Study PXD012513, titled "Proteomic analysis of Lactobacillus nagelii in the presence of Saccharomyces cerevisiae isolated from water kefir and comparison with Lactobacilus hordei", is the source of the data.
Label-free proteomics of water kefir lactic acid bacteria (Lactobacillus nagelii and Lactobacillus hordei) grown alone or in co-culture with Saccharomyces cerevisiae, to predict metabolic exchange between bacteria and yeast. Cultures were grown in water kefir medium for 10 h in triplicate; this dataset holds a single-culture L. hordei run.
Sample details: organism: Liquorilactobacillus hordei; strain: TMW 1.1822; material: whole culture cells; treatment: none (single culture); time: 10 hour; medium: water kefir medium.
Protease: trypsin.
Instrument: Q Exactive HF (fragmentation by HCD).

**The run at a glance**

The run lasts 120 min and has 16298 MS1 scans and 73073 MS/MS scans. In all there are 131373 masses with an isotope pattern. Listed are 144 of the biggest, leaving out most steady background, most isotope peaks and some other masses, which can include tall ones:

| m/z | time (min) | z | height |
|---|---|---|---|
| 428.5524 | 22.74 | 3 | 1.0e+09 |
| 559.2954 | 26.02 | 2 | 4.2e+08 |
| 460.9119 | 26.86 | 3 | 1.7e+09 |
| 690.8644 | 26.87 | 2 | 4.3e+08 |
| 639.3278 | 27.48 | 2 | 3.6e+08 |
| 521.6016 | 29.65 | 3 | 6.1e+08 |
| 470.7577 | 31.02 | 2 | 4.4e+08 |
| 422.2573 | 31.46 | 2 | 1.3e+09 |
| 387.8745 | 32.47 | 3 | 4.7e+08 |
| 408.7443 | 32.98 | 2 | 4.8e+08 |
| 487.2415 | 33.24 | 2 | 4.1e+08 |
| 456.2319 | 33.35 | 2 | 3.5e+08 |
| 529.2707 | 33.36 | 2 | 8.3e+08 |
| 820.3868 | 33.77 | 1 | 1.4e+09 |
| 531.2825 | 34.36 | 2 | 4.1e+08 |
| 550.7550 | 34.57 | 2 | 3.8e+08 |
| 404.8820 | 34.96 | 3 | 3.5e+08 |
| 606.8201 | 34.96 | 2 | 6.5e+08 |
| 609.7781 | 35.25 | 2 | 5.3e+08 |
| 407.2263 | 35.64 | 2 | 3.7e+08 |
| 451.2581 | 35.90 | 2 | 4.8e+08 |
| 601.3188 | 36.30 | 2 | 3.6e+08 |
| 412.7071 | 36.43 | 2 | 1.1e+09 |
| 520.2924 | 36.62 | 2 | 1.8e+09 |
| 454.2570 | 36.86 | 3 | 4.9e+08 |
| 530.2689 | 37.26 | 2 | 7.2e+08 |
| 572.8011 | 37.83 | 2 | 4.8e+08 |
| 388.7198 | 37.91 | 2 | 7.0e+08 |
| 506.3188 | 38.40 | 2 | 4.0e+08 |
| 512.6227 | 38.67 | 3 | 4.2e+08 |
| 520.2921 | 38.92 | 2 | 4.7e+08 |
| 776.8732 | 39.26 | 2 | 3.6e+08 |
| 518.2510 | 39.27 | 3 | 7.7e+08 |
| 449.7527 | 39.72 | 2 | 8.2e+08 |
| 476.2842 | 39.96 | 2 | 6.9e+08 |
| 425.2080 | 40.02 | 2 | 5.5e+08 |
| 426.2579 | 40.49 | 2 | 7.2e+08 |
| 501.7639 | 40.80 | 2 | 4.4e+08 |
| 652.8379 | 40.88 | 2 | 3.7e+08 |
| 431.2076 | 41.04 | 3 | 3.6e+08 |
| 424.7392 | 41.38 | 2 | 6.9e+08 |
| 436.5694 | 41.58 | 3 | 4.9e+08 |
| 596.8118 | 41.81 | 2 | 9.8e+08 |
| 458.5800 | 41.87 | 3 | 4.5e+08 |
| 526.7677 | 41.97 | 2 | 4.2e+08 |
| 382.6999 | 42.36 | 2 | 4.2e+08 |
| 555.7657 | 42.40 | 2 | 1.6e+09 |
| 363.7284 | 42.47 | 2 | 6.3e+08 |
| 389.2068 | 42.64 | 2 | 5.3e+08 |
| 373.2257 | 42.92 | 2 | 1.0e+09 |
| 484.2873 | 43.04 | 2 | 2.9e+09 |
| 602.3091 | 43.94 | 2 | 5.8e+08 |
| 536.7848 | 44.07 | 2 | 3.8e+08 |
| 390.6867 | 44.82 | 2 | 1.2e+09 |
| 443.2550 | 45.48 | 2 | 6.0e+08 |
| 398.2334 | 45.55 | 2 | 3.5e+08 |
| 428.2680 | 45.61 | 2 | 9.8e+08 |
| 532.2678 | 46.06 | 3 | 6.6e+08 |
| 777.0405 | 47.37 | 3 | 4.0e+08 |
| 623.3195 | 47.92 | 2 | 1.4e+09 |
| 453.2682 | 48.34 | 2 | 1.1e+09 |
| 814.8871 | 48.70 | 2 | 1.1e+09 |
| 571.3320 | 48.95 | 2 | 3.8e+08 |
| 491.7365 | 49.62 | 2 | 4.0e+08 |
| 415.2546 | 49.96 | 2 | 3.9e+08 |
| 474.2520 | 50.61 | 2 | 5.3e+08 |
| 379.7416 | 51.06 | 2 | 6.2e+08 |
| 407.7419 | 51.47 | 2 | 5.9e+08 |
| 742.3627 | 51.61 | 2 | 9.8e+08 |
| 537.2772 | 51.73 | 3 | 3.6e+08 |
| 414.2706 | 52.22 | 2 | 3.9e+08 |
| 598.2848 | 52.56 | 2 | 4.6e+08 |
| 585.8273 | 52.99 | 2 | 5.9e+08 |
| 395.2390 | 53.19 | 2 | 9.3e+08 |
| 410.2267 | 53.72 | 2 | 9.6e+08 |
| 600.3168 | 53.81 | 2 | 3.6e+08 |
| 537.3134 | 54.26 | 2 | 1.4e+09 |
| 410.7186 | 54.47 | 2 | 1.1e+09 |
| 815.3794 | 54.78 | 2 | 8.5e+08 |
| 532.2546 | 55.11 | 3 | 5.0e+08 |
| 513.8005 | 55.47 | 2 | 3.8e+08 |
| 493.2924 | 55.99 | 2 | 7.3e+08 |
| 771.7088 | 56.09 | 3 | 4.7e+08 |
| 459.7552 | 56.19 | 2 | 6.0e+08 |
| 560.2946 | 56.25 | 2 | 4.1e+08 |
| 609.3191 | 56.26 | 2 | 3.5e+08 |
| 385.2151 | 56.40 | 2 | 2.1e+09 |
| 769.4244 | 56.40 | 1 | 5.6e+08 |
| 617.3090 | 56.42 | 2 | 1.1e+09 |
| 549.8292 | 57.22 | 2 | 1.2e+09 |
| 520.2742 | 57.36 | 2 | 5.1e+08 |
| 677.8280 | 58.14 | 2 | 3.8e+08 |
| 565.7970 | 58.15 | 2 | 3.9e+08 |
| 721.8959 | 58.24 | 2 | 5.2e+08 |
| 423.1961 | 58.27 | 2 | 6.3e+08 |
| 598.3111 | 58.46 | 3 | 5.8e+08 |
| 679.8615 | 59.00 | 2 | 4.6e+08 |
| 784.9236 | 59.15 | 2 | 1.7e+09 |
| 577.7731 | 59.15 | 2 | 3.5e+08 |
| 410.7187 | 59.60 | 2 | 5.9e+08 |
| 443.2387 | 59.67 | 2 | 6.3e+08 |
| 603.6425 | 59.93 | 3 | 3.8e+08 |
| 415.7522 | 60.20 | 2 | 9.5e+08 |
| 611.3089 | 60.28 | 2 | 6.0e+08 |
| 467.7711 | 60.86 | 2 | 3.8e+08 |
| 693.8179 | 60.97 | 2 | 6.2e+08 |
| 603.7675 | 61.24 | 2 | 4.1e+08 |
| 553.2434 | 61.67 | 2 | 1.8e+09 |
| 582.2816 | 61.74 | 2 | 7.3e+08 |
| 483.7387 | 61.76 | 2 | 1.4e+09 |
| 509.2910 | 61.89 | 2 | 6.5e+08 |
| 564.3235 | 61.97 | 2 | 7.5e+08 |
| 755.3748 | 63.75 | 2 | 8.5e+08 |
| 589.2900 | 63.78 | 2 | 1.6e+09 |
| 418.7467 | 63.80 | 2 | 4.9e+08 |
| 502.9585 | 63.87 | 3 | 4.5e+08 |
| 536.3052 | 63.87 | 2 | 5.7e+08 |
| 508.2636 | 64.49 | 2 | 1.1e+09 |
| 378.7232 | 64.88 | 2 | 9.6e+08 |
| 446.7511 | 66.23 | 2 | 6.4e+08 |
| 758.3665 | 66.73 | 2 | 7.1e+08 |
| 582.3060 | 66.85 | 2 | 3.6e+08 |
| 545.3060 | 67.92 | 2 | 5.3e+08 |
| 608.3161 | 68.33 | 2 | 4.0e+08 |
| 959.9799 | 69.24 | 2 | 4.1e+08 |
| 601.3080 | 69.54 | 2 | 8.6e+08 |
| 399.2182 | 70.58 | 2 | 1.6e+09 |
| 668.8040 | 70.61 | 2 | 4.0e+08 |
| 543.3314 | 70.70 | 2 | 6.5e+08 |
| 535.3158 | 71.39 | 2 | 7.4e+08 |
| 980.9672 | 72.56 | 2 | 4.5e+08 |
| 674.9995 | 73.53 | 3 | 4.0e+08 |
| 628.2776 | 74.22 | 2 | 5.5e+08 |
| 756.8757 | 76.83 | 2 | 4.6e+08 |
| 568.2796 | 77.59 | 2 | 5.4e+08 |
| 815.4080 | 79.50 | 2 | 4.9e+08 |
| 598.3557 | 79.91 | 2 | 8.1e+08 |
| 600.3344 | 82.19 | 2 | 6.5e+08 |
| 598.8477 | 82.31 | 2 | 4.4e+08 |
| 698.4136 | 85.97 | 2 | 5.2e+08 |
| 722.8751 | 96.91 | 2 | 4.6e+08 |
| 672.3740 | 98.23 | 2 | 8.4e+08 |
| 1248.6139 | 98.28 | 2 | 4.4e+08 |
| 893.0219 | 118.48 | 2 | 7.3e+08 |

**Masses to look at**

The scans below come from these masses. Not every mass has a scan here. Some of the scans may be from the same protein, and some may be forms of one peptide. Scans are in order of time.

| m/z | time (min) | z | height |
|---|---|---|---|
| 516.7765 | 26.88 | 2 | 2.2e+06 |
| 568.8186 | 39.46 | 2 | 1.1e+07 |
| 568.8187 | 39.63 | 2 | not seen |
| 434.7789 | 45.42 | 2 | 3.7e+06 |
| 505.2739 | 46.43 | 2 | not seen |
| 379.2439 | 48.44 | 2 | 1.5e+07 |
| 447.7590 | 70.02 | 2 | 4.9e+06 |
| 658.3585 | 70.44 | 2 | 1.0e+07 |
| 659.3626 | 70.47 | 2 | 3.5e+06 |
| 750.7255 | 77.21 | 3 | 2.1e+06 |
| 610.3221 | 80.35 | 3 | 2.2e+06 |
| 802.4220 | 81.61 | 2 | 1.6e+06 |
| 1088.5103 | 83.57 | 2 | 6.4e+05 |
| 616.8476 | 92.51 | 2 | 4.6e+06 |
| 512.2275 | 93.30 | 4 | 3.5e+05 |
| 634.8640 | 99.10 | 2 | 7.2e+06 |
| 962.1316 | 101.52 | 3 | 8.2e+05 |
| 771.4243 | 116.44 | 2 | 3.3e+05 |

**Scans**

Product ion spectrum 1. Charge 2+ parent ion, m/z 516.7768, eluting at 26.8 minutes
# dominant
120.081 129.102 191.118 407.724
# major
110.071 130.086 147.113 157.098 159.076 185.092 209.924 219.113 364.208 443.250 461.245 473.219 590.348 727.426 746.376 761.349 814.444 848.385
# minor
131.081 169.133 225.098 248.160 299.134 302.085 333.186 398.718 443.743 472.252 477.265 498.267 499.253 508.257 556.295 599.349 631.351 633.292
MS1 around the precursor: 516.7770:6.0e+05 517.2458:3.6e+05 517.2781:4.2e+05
Possible peptides:
1) FASHIQTTK [secure]
Source protein: 2-succinyl-5-enolpyruvyl-6-hydroxy-3-cyclohexene-1-carboxylate synthase (menD, A0A3S6QLV6, Liquorilactobacillus hordei)
Assignments: 147.113 [y1]; 248.160 [y2]; 477.265 [y4]; 590.348 [y5]; 364.208 [y6++]; 814.444 [y7]; 407.724 [y7++]; 443.250 [y8++]; 219.113 [b2]; 556.295 [b5]; 129.102 [y1-H2O]; 130.086 [y1-NH3]; 398.718 [y7-H2O++]; 191.118 [a2]; 508.257 [p-NH3++]; 131.081 [int. AS-CO]; 159.076 [int. AS]; 225.098 [int. SH]; 110.071 [Imm-H]; 120.081 [Imm-F]

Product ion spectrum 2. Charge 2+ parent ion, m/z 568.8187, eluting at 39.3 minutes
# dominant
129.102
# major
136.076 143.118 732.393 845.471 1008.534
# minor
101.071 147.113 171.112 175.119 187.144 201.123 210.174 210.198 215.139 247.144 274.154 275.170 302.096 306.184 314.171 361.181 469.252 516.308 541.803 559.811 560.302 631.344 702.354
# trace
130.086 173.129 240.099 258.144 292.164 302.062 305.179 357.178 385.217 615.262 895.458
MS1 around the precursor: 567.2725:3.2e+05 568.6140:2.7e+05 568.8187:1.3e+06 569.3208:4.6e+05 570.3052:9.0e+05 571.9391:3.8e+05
Possible peptides:
1) KYLTDLQQK [secure]
Source protein: Cytidylate kinase (cmk, A0A3Q8CYL3, Liquorilactobacillus hordei)
Assignments: 147.113 [y1]; 275.170 [y2]; 516.308 [y4]; 631.344 [y5]; 732.393 [y6]; 845.471 [y7]; 1008.534 [y8]; 292.164 [b2]; 129.102 [y1-H2O]; 130.086 [y1-NH3]; 258.144 [y2-NH3]; 385.217 [y3-H2O]; 274.154 [b2-H2O]; 559.811 [p-H2O++]; 560.302 [p-NH3++]; 187.144 [int. LT-CO]; 215.139 [int. LT]; 357.178 [int. DLQ]; 101.071 [Imm-Q]; 136.076 [Imm-Y]

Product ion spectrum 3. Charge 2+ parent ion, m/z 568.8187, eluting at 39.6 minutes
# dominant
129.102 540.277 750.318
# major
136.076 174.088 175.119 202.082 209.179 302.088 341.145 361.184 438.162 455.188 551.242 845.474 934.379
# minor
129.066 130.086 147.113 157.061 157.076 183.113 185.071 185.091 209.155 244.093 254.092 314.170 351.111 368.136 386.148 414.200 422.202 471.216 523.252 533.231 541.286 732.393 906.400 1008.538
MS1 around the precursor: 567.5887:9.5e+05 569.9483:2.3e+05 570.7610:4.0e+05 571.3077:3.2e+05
Same precursor as scan 2 and at about the same time. Recurring here: scan 2's y1, y6, y7 and y8.
Possible peptides:
1) KYLTDLQQK [probable]
Source protein: Cytidylate kinase (cmk, A0A3Q8CYL3, Liquorilactobacillus hordei)
Assignments: 147.113 [y1]; 732.393 [y6]; 845.474 [y7]; 1008.538 [y8]; 129.102 [y1-H2O]; 130.086 [y1-NH3]; 136.076 [Imm-Y]

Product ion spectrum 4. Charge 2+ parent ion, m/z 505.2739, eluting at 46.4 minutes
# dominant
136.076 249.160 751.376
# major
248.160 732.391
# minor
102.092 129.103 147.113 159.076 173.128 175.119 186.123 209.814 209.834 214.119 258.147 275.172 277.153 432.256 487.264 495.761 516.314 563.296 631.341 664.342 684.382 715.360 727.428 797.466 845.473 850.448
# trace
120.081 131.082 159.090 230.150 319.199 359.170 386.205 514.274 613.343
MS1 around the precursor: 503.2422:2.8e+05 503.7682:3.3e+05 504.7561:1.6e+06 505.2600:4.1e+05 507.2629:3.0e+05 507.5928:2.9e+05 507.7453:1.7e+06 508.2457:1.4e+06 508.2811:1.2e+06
Possible peptides:
1) YLTDLQQK isolated at M+1 [secure]
Source protein: Cytidylate kinase (cmk, A0A3Q8CYL3, Liquorilactobacillus hordei)
Assignments: 147.113 [y1]; 275.172 [y2]; 516.314 [y4]; 631.341 [y5]; 732.391 [y6]; 845.473 [y7]; 277.153 [b2]; 129.103 [y1-H2O]; 258.147 [y2-NH3]; 386.205 [y3-NH3]; 715.360 [y6-NH3]; 249.160 [a2]; 495.761 [p-H2O++]; 136.076 [Imm-Y]

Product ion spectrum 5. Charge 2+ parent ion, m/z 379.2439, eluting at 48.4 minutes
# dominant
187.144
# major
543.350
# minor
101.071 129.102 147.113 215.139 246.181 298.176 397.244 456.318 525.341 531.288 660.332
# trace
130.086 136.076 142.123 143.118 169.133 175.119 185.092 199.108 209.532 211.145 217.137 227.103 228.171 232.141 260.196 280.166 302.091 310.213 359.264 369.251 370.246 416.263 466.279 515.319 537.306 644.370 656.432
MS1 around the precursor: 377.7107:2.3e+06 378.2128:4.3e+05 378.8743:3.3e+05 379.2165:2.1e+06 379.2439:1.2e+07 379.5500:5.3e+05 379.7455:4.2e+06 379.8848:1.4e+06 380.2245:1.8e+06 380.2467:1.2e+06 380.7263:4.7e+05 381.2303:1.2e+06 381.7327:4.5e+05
Possible peptides:
1) TISPLVK [secure]
Source protein: Cytidylate kinase (cmk, A0A3Q8CYL3, Liquorilactobacillus hordei)
Assignments: 147.113 [y1]; 246.181 [y2]; 359.264 [y3]; 456.318 [y4]; 543.350 [y5]; 656.432 [y6]; 215.139 [b2]; 129.102 [y1-H2O]; 130.086 [y1-NH3]; 228.171 [y2-H2O]; 525.341 [y5-H2O]; 187.144 [a2]; 185.092 [int. SP]; 211.145 [int. PL]; 280.166 [int. ISP-H2O]; 298.176 [int. ISP]; 310.213 [int. PLV]; 397.244 [int. SPLV]

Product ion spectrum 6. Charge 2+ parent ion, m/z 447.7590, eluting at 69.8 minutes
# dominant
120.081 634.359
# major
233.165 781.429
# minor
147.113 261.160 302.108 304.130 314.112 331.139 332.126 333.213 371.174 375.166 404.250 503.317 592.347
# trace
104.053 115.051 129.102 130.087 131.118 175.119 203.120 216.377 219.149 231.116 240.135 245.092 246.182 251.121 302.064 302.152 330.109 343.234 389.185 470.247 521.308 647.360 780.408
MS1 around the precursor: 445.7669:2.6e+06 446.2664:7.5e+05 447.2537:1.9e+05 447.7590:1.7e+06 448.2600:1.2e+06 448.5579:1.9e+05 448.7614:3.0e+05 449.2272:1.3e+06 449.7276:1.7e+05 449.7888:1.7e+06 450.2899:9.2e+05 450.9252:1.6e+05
Possible peptides:
1) IFMVASVK [secure]
Source protein: Cytidylate kinase (cmk, A0A3Q8CYL3, Liquorilactobacillus hordei)
Assignments: 147.113 [y1]; 246.182 [y2]; 333.213 [y3]; 404.250 [y4]; 503.317 [y5]; 634.359 [y6]; 781.429 [y7]; 261.160 [b2]; 129.102 [y1-H2O]; 130.087 [y1-NH3]; 233.165 [a2]; 203.120 [int. MV-CO]; 231.116 [int. MV]; 302.152 [int. MVA]; 389.185 [int. MVAS]; 104.053 [Imm-M]; 120.081 [Imm-F]

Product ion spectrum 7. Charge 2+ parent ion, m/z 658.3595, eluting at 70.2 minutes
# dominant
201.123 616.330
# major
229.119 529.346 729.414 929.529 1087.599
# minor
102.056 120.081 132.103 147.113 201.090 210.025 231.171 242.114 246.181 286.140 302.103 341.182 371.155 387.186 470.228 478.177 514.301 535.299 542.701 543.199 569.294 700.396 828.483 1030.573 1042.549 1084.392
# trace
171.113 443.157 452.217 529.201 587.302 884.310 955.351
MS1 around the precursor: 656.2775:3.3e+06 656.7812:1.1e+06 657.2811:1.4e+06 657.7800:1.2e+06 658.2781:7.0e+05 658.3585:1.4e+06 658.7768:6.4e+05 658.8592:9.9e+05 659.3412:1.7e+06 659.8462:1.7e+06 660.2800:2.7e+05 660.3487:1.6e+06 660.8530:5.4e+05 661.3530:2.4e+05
Possible peptides:
1) DIGTTVLPSADVK [secure]
Source protein: Cytidylate kinase (cmk, A0A3Q8CYL3, Liquorilactobacillus hordei)
Assignments: 147.113 [y1]; 246.181 [y2]; 616.330 [y6]; 729.414 [y7]; 828.483 [y8]; 929.529 [y9]; 1030.573 [y10]; 1087.599 [y11]; 229.119 [b2]; 286.140 [b3]; 387.186 [b4]; 587.302 [b6]; 535.299 [y11-H2O++]; 470.228 [b5-H2O]; 569.294 [b6-H2O]; 201.123 [a2]; 171.113 [int. IG]; 371.155 [int. PSAD]

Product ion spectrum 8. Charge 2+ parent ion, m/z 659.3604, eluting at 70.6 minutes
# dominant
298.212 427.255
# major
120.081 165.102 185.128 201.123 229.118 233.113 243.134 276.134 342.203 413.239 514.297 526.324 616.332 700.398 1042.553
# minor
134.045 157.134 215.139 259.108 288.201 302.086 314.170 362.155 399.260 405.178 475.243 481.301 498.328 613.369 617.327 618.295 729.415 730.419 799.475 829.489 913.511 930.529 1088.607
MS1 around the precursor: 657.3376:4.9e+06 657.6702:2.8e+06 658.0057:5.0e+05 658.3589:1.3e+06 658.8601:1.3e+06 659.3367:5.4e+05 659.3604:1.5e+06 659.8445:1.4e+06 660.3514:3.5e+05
Possible peptides:
1) DIGTTVLPSADVK isolated at M+2 [outside chance]
Source protein: Cytidylate kinase (cmk, A0A3Q8CYL3, Liquorilactobacillus hordei), if the peptide is right
Assignments: 616.332 [y6]; 729.415 [y7]; 229.118 [b2]; 700.398 [b7]; 201.123 [a2]; 730.419 [y7 isotope]

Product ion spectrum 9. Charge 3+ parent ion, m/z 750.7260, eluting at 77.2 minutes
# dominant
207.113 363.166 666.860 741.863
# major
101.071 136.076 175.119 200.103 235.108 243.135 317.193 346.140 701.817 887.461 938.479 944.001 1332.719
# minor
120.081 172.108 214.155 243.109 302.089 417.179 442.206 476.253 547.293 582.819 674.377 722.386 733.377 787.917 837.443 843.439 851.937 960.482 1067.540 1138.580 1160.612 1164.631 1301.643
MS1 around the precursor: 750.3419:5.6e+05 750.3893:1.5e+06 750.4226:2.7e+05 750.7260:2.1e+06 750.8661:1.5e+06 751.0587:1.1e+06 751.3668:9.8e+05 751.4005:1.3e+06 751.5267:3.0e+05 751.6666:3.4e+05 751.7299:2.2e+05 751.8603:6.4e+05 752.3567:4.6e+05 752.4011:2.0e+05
Possible peptides:
1) SFQIAQNQPAGPVHLNQPFR isolated at M+1 [probable]
Source protein: 2-succinyl-5-enolpyruvyl-6-hydroxy-3-cyclohexene-1-carboxylate synthase (menD, A0A3S6QLV6, Liquorilactobacillus hordei)
Assignments: 175.119 [y1]; 1164.631 [y10]; 582.819 [y10++]; 1332.719 [y12]; 666.860 [y12++]; 787.917 [y14++]; 887.461 [y16++]; 944.001 [y17++]; 235.108 [b2]; 363.166 [b3]; 476.253 [b4]; 547.293 [b5]; 851.937 [b16++]; 722.386 [y13-NH3++]; 346.140 [b3-NH3]; 1067.540 [b10-H2O]; 207.113 [a2]; 172.108 [int. AQ-CO]; 200.103 [int. AQ]; 243.109 [int. QN]; 442.206 [int. AQNQ]; 101.071 [Imm-Q]; 120.081 [Imm-F]

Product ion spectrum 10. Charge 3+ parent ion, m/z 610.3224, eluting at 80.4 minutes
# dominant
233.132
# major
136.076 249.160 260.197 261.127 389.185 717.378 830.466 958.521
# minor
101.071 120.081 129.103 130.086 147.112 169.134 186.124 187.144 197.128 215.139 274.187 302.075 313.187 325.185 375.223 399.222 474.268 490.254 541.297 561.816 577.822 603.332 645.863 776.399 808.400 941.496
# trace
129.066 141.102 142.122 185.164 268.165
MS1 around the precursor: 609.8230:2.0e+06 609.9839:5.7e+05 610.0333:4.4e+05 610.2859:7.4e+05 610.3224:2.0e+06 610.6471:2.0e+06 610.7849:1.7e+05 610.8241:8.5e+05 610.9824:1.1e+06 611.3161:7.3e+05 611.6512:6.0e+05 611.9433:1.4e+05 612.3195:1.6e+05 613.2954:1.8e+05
Possible peptides:
1) YLC(+57.02)TPAHNLEIIEVR isolated at M+1 [uncertain]
Source protein: 2-succinyl-5-enolpyruvyl-6-hydroxy-3-cyclohexene-1-carboxylate synthase (menD, A0A3S6QLV6, Liquorilactobacillus hordei), if the peptide is right
Assignments: 274.187 [y2]; 561.816 [y9++]; 645.863 [y11++]; 776.399 [y13++]; 249.160 [a2]; 136.076 [Imm-Y]

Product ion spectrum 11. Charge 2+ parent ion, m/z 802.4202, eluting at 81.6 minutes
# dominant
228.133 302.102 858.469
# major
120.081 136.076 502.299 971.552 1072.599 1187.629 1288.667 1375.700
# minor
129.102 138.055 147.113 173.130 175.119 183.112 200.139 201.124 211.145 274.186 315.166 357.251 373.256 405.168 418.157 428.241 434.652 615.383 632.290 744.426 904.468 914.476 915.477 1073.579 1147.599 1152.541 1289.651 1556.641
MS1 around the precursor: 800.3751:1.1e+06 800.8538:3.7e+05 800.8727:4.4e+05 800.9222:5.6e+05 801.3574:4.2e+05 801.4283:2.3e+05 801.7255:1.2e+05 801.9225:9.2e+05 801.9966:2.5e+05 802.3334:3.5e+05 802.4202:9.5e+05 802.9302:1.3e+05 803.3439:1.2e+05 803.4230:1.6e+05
Possible peptides:
1) INSTDTLNELEVVR isolated at M+1 [secure]
Source protein: 2-succinyl-5-enolpyruvyl-6-hydroxy-3-cyclohexene-1-carboxylate synthase (menD, A0A3S6QLV6, Liquorilactobacillus hordei)
Assignments: 175.119 [y1]; 274.186 [y2]; 373.256 [y3]; 502.299 [y4]; 615.383 [y5]; 744.426 [y6]; 858.469 [y7]; 971.552 [y8]; 1072.599 [y9]; 1187.629 [y10]; 1288.667 [y11]; 1375.700 [y12]; 228.133 [b2]; 315.166 [b3]; 632.290 [b6]; 200.139 [a2]; 418.157 [int. NSTD]

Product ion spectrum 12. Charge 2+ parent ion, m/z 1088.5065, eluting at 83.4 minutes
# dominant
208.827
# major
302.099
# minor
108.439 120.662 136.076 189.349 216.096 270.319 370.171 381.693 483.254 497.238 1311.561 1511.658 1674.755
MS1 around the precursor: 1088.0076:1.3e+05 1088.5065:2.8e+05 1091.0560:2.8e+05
Possible peptides:
1) SQATIYSLDEENALNDYTK isolated at M+1 [uncertain]
Source protein: 2-succinyl-5-enolpyruvyl-6-hydroxy-3-cyclohexene-1-carboxylate synthase (menD, A0A3S6QLV6, Liquorilactobacillus hordei), if the peptide is right
Assignments: 1311.561 [y11]; 1511.658 [y13]; 1674.755 [y14]; 216.096 [b2]; 370.171 [b4-H2O]; 483.254 [b5-H2O]; 136.076 [Imm-Y]

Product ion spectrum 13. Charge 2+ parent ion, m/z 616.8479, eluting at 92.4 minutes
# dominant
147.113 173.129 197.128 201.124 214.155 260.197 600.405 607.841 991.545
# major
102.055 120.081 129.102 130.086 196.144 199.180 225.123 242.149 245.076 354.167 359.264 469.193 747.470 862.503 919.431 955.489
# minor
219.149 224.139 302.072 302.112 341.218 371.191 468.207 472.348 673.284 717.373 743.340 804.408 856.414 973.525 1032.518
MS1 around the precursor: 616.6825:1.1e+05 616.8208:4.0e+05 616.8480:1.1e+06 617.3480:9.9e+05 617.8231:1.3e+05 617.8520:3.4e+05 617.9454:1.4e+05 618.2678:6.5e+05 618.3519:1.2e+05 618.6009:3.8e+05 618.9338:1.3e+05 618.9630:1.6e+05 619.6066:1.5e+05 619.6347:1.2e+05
Possible peptides:
1) QLEDFGAIVLK [secure]
Source protein: DJ-1 family protein (BSQ49_05865, A0A3Q8CSU4, Liquorilactobacillus hordei)
Assignments: 147.113 [y1]; 260.197 [y2]; 359.264 [y3]; 472.348 [y4]; 600.405 [y6]; 747.470 [y7]; 862.503 [y8]; 991.545 [y9]; 242.149 [b2]; 371.191 [b3]; 129.102 [y1-H2O]; 130.086 [y1-NH3]; 973.525 [y9-H2O]; 224.139 [b2-H2O]; 225.123 [b2-NH3]; 354.167 [b3-NH3]; 468.207 [b4-H2O]; 469.193 [b4-NH3]; 673.284 [b6-NH3]; 743.340 [b7-H2O]; 856.414 [b8-H2O]; 955.489 [b9-H2O]; 214.155 [a2]; 607.841 [p-H2O++]; 245.076 [int. ED]; 341.218 [int. GAIV]; 102.055 [Imm-E]; 120.081 [Imm-F]

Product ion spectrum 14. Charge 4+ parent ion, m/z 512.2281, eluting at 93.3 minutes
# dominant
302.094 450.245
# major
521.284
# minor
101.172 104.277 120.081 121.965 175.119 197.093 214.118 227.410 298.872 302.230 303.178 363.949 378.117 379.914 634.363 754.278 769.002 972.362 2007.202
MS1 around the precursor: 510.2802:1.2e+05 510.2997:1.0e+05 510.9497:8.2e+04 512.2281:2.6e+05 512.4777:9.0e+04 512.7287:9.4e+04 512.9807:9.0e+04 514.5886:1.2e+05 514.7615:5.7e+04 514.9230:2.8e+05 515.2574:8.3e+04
Possible peptides: unassigned

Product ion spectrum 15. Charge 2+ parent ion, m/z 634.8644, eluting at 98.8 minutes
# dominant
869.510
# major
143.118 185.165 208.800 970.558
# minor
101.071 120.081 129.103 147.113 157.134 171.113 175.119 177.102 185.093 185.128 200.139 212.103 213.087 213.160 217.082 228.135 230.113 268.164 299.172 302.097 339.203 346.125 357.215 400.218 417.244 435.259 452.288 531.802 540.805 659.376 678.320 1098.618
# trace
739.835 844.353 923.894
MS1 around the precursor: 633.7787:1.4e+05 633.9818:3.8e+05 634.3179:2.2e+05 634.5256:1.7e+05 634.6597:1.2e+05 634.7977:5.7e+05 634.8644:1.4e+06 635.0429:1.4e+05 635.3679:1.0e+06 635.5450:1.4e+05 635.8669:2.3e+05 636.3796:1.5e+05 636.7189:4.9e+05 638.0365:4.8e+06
Possible peptides:
1) GIQTPLEILER [secure]
Source protein: Cytidylate kinase (cmk, A0A3Q8CYL3, Liquorilactobacillus hordei)
Assignments: 175.119 [y1]; 417.244 [y3]; 659.376 [y5]; 869.510 [y7]; 435.259 [y7++]; 970.558 [y8]; 1098.618 [y9]; 171.113 [b2]; 299.172 [b3]; 400.218 [b4]; 540.805 [y9-H2O++]; 143.118 [a2]; 212.103 [int. QT-H2O]; 230.113 [int. QT]; 101.071 [Imm-Q]

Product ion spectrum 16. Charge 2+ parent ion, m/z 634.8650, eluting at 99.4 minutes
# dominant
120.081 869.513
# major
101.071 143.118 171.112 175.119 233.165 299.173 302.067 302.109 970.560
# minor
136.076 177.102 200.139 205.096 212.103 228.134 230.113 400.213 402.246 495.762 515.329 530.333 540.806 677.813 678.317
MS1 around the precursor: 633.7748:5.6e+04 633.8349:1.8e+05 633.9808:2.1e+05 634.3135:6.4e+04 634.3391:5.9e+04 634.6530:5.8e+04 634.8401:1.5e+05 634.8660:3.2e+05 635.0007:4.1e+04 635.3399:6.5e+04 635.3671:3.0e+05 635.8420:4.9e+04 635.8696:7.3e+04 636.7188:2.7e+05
Same precursor as scan 15. Recurring here: scan 15's b2, b3, b4, y1, y7 and y8.
Possible peptides:
1) GIQTPLEILER [secure]
Source protein: Cytidylate kinase (cmk, A0A3Q8CYL3, Liquorilactobacillus hordei)
Assignments: 175.119 [y1]; 530.333 [y4]; 869.513 [y7]; 970.560 [y8]; 171.112 [b2]; 299.173 [b3]; 400.213 [b4]; 540.806 [y9-H2O++]; 143.118 [a2]; 212.103 [int. QT-H2O]; 230.113 [int. QT]; 101.071 [Imm-Q]

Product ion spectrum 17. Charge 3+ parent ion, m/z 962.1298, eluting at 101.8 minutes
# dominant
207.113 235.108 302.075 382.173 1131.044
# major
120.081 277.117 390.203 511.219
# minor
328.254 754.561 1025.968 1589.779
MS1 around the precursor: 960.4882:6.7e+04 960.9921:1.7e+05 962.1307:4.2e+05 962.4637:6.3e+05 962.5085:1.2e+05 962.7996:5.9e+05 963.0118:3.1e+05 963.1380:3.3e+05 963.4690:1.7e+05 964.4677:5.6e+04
Possible peptides:
1) SFFELPLPETNHDSQNYTNYIVQK [uncertain]
Source protein: 2-succinyl-5-enolpyruvyl-6-hydroxy-3-cyclohexene-1-carboxylate synthase (menD, A0A3S6QLV6, Liquorilactobacillus hordei), if the peptide is right
Assignments: 1025.968 [y17++]; 1131.044 [y19++]; 235.108 [b2]; 382.173 [b3]; 511.219 [b4]; 207.113 [a2]; 277.117 [int. FE]; 390.203 [int. FEL]; 120.081 [Imm-F]

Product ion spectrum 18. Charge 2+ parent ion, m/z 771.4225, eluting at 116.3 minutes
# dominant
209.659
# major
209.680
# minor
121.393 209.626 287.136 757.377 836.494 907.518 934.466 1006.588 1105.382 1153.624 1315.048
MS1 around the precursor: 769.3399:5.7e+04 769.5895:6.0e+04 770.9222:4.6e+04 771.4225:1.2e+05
Possible peptides:
1) TGQTFVAASLASFLK isolated at M+1 [probable]
Source protein: 2-succinyl-5-enolpyruvyl-6-hydroxy-3-cyclohexene-1-carboxylate synthase (menD, A0A3S6QLV6, Liquorilactobacillus hordei)
Assignments: 836.494 [y8]; 907.518 [y9]; 1006.588 [y10]; 287.136 [b3]

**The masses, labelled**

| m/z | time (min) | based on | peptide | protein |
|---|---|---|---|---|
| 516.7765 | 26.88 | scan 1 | FASHIQTTK | menD |
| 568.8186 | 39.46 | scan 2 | KYLTDLQQK | cmk |
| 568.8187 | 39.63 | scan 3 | KYLTDLQQK | cmk |
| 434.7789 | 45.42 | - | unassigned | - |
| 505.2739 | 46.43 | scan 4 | YLTDLQQK isolated at M+1 | cmk |
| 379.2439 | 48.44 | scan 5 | TISPLVK | cmk |
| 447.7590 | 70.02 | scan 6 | IFMVASVK | cmk |
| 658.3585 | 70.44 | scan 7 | DIGTTVLPSADVK | cmk |
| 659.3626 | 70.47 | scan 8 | DIGTTVLPSADVK isolated at M+2 (only a guess) | cmk, if the peptide is right |
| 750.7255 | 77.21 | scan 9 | SFQIAQNQPAGPVHLNQPFR isolated at M+1 | menD |
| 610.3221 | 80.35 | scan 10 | YLC(+57.02)TPAHNLEIIEVR isolated at M+1 (only a guess) | menD, if the peptide is right |
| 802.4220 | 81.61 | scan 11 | INSTDTLNELEVVR isolated at M+1 | menD |
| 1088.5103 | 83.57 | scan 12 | SQATIYSLDEENALNDYTK isolated at M+1 (uncertain) | menD, if the peptide is right |
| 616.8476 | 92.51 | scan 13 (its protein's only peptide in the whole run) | QLEDFGAIVLK | DJ-1 family protein (A0A3Q8CSU4) (rests on one peptide) |
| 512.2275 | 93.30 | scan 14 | unassigned | - |
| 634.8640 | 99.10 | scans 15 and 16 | GIQTPLEILER | cmk |
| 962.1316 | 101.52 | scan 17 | SFFELPLPETNHDSQNYTNYIVQK (uncertain) | menD, if the peptide is right |
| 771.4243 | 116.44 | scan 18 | TGQTFVAASLASFLK isolated at M+1 | menD |

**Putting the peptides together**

- Scans 1, 9, 11 and 18: 4 peptides of 2-succinyl-5-enolpyruvyl-6-hydroxy-3-cyclohexene-1-carboxylate synthase (menD, A0A3S6QLV6, Liquorilactobacillus hordei). These scans cover residues 159-178, 291-305, 368-381 and 558-566 of its 568 residues. Scans 10, 12 and 17 may belong here too.
- Scans 2, 3, 4, 5, 6, 7, 15 and 16: 6 peptides of Cytidylate kinase (cmk, A0A3Q8CYL3, Liquorilactobacillus hordei). These scans cover residues 110-118, 131-151, 165-175 and 188-194 of its 223 residues. Scan 8 may belong here too.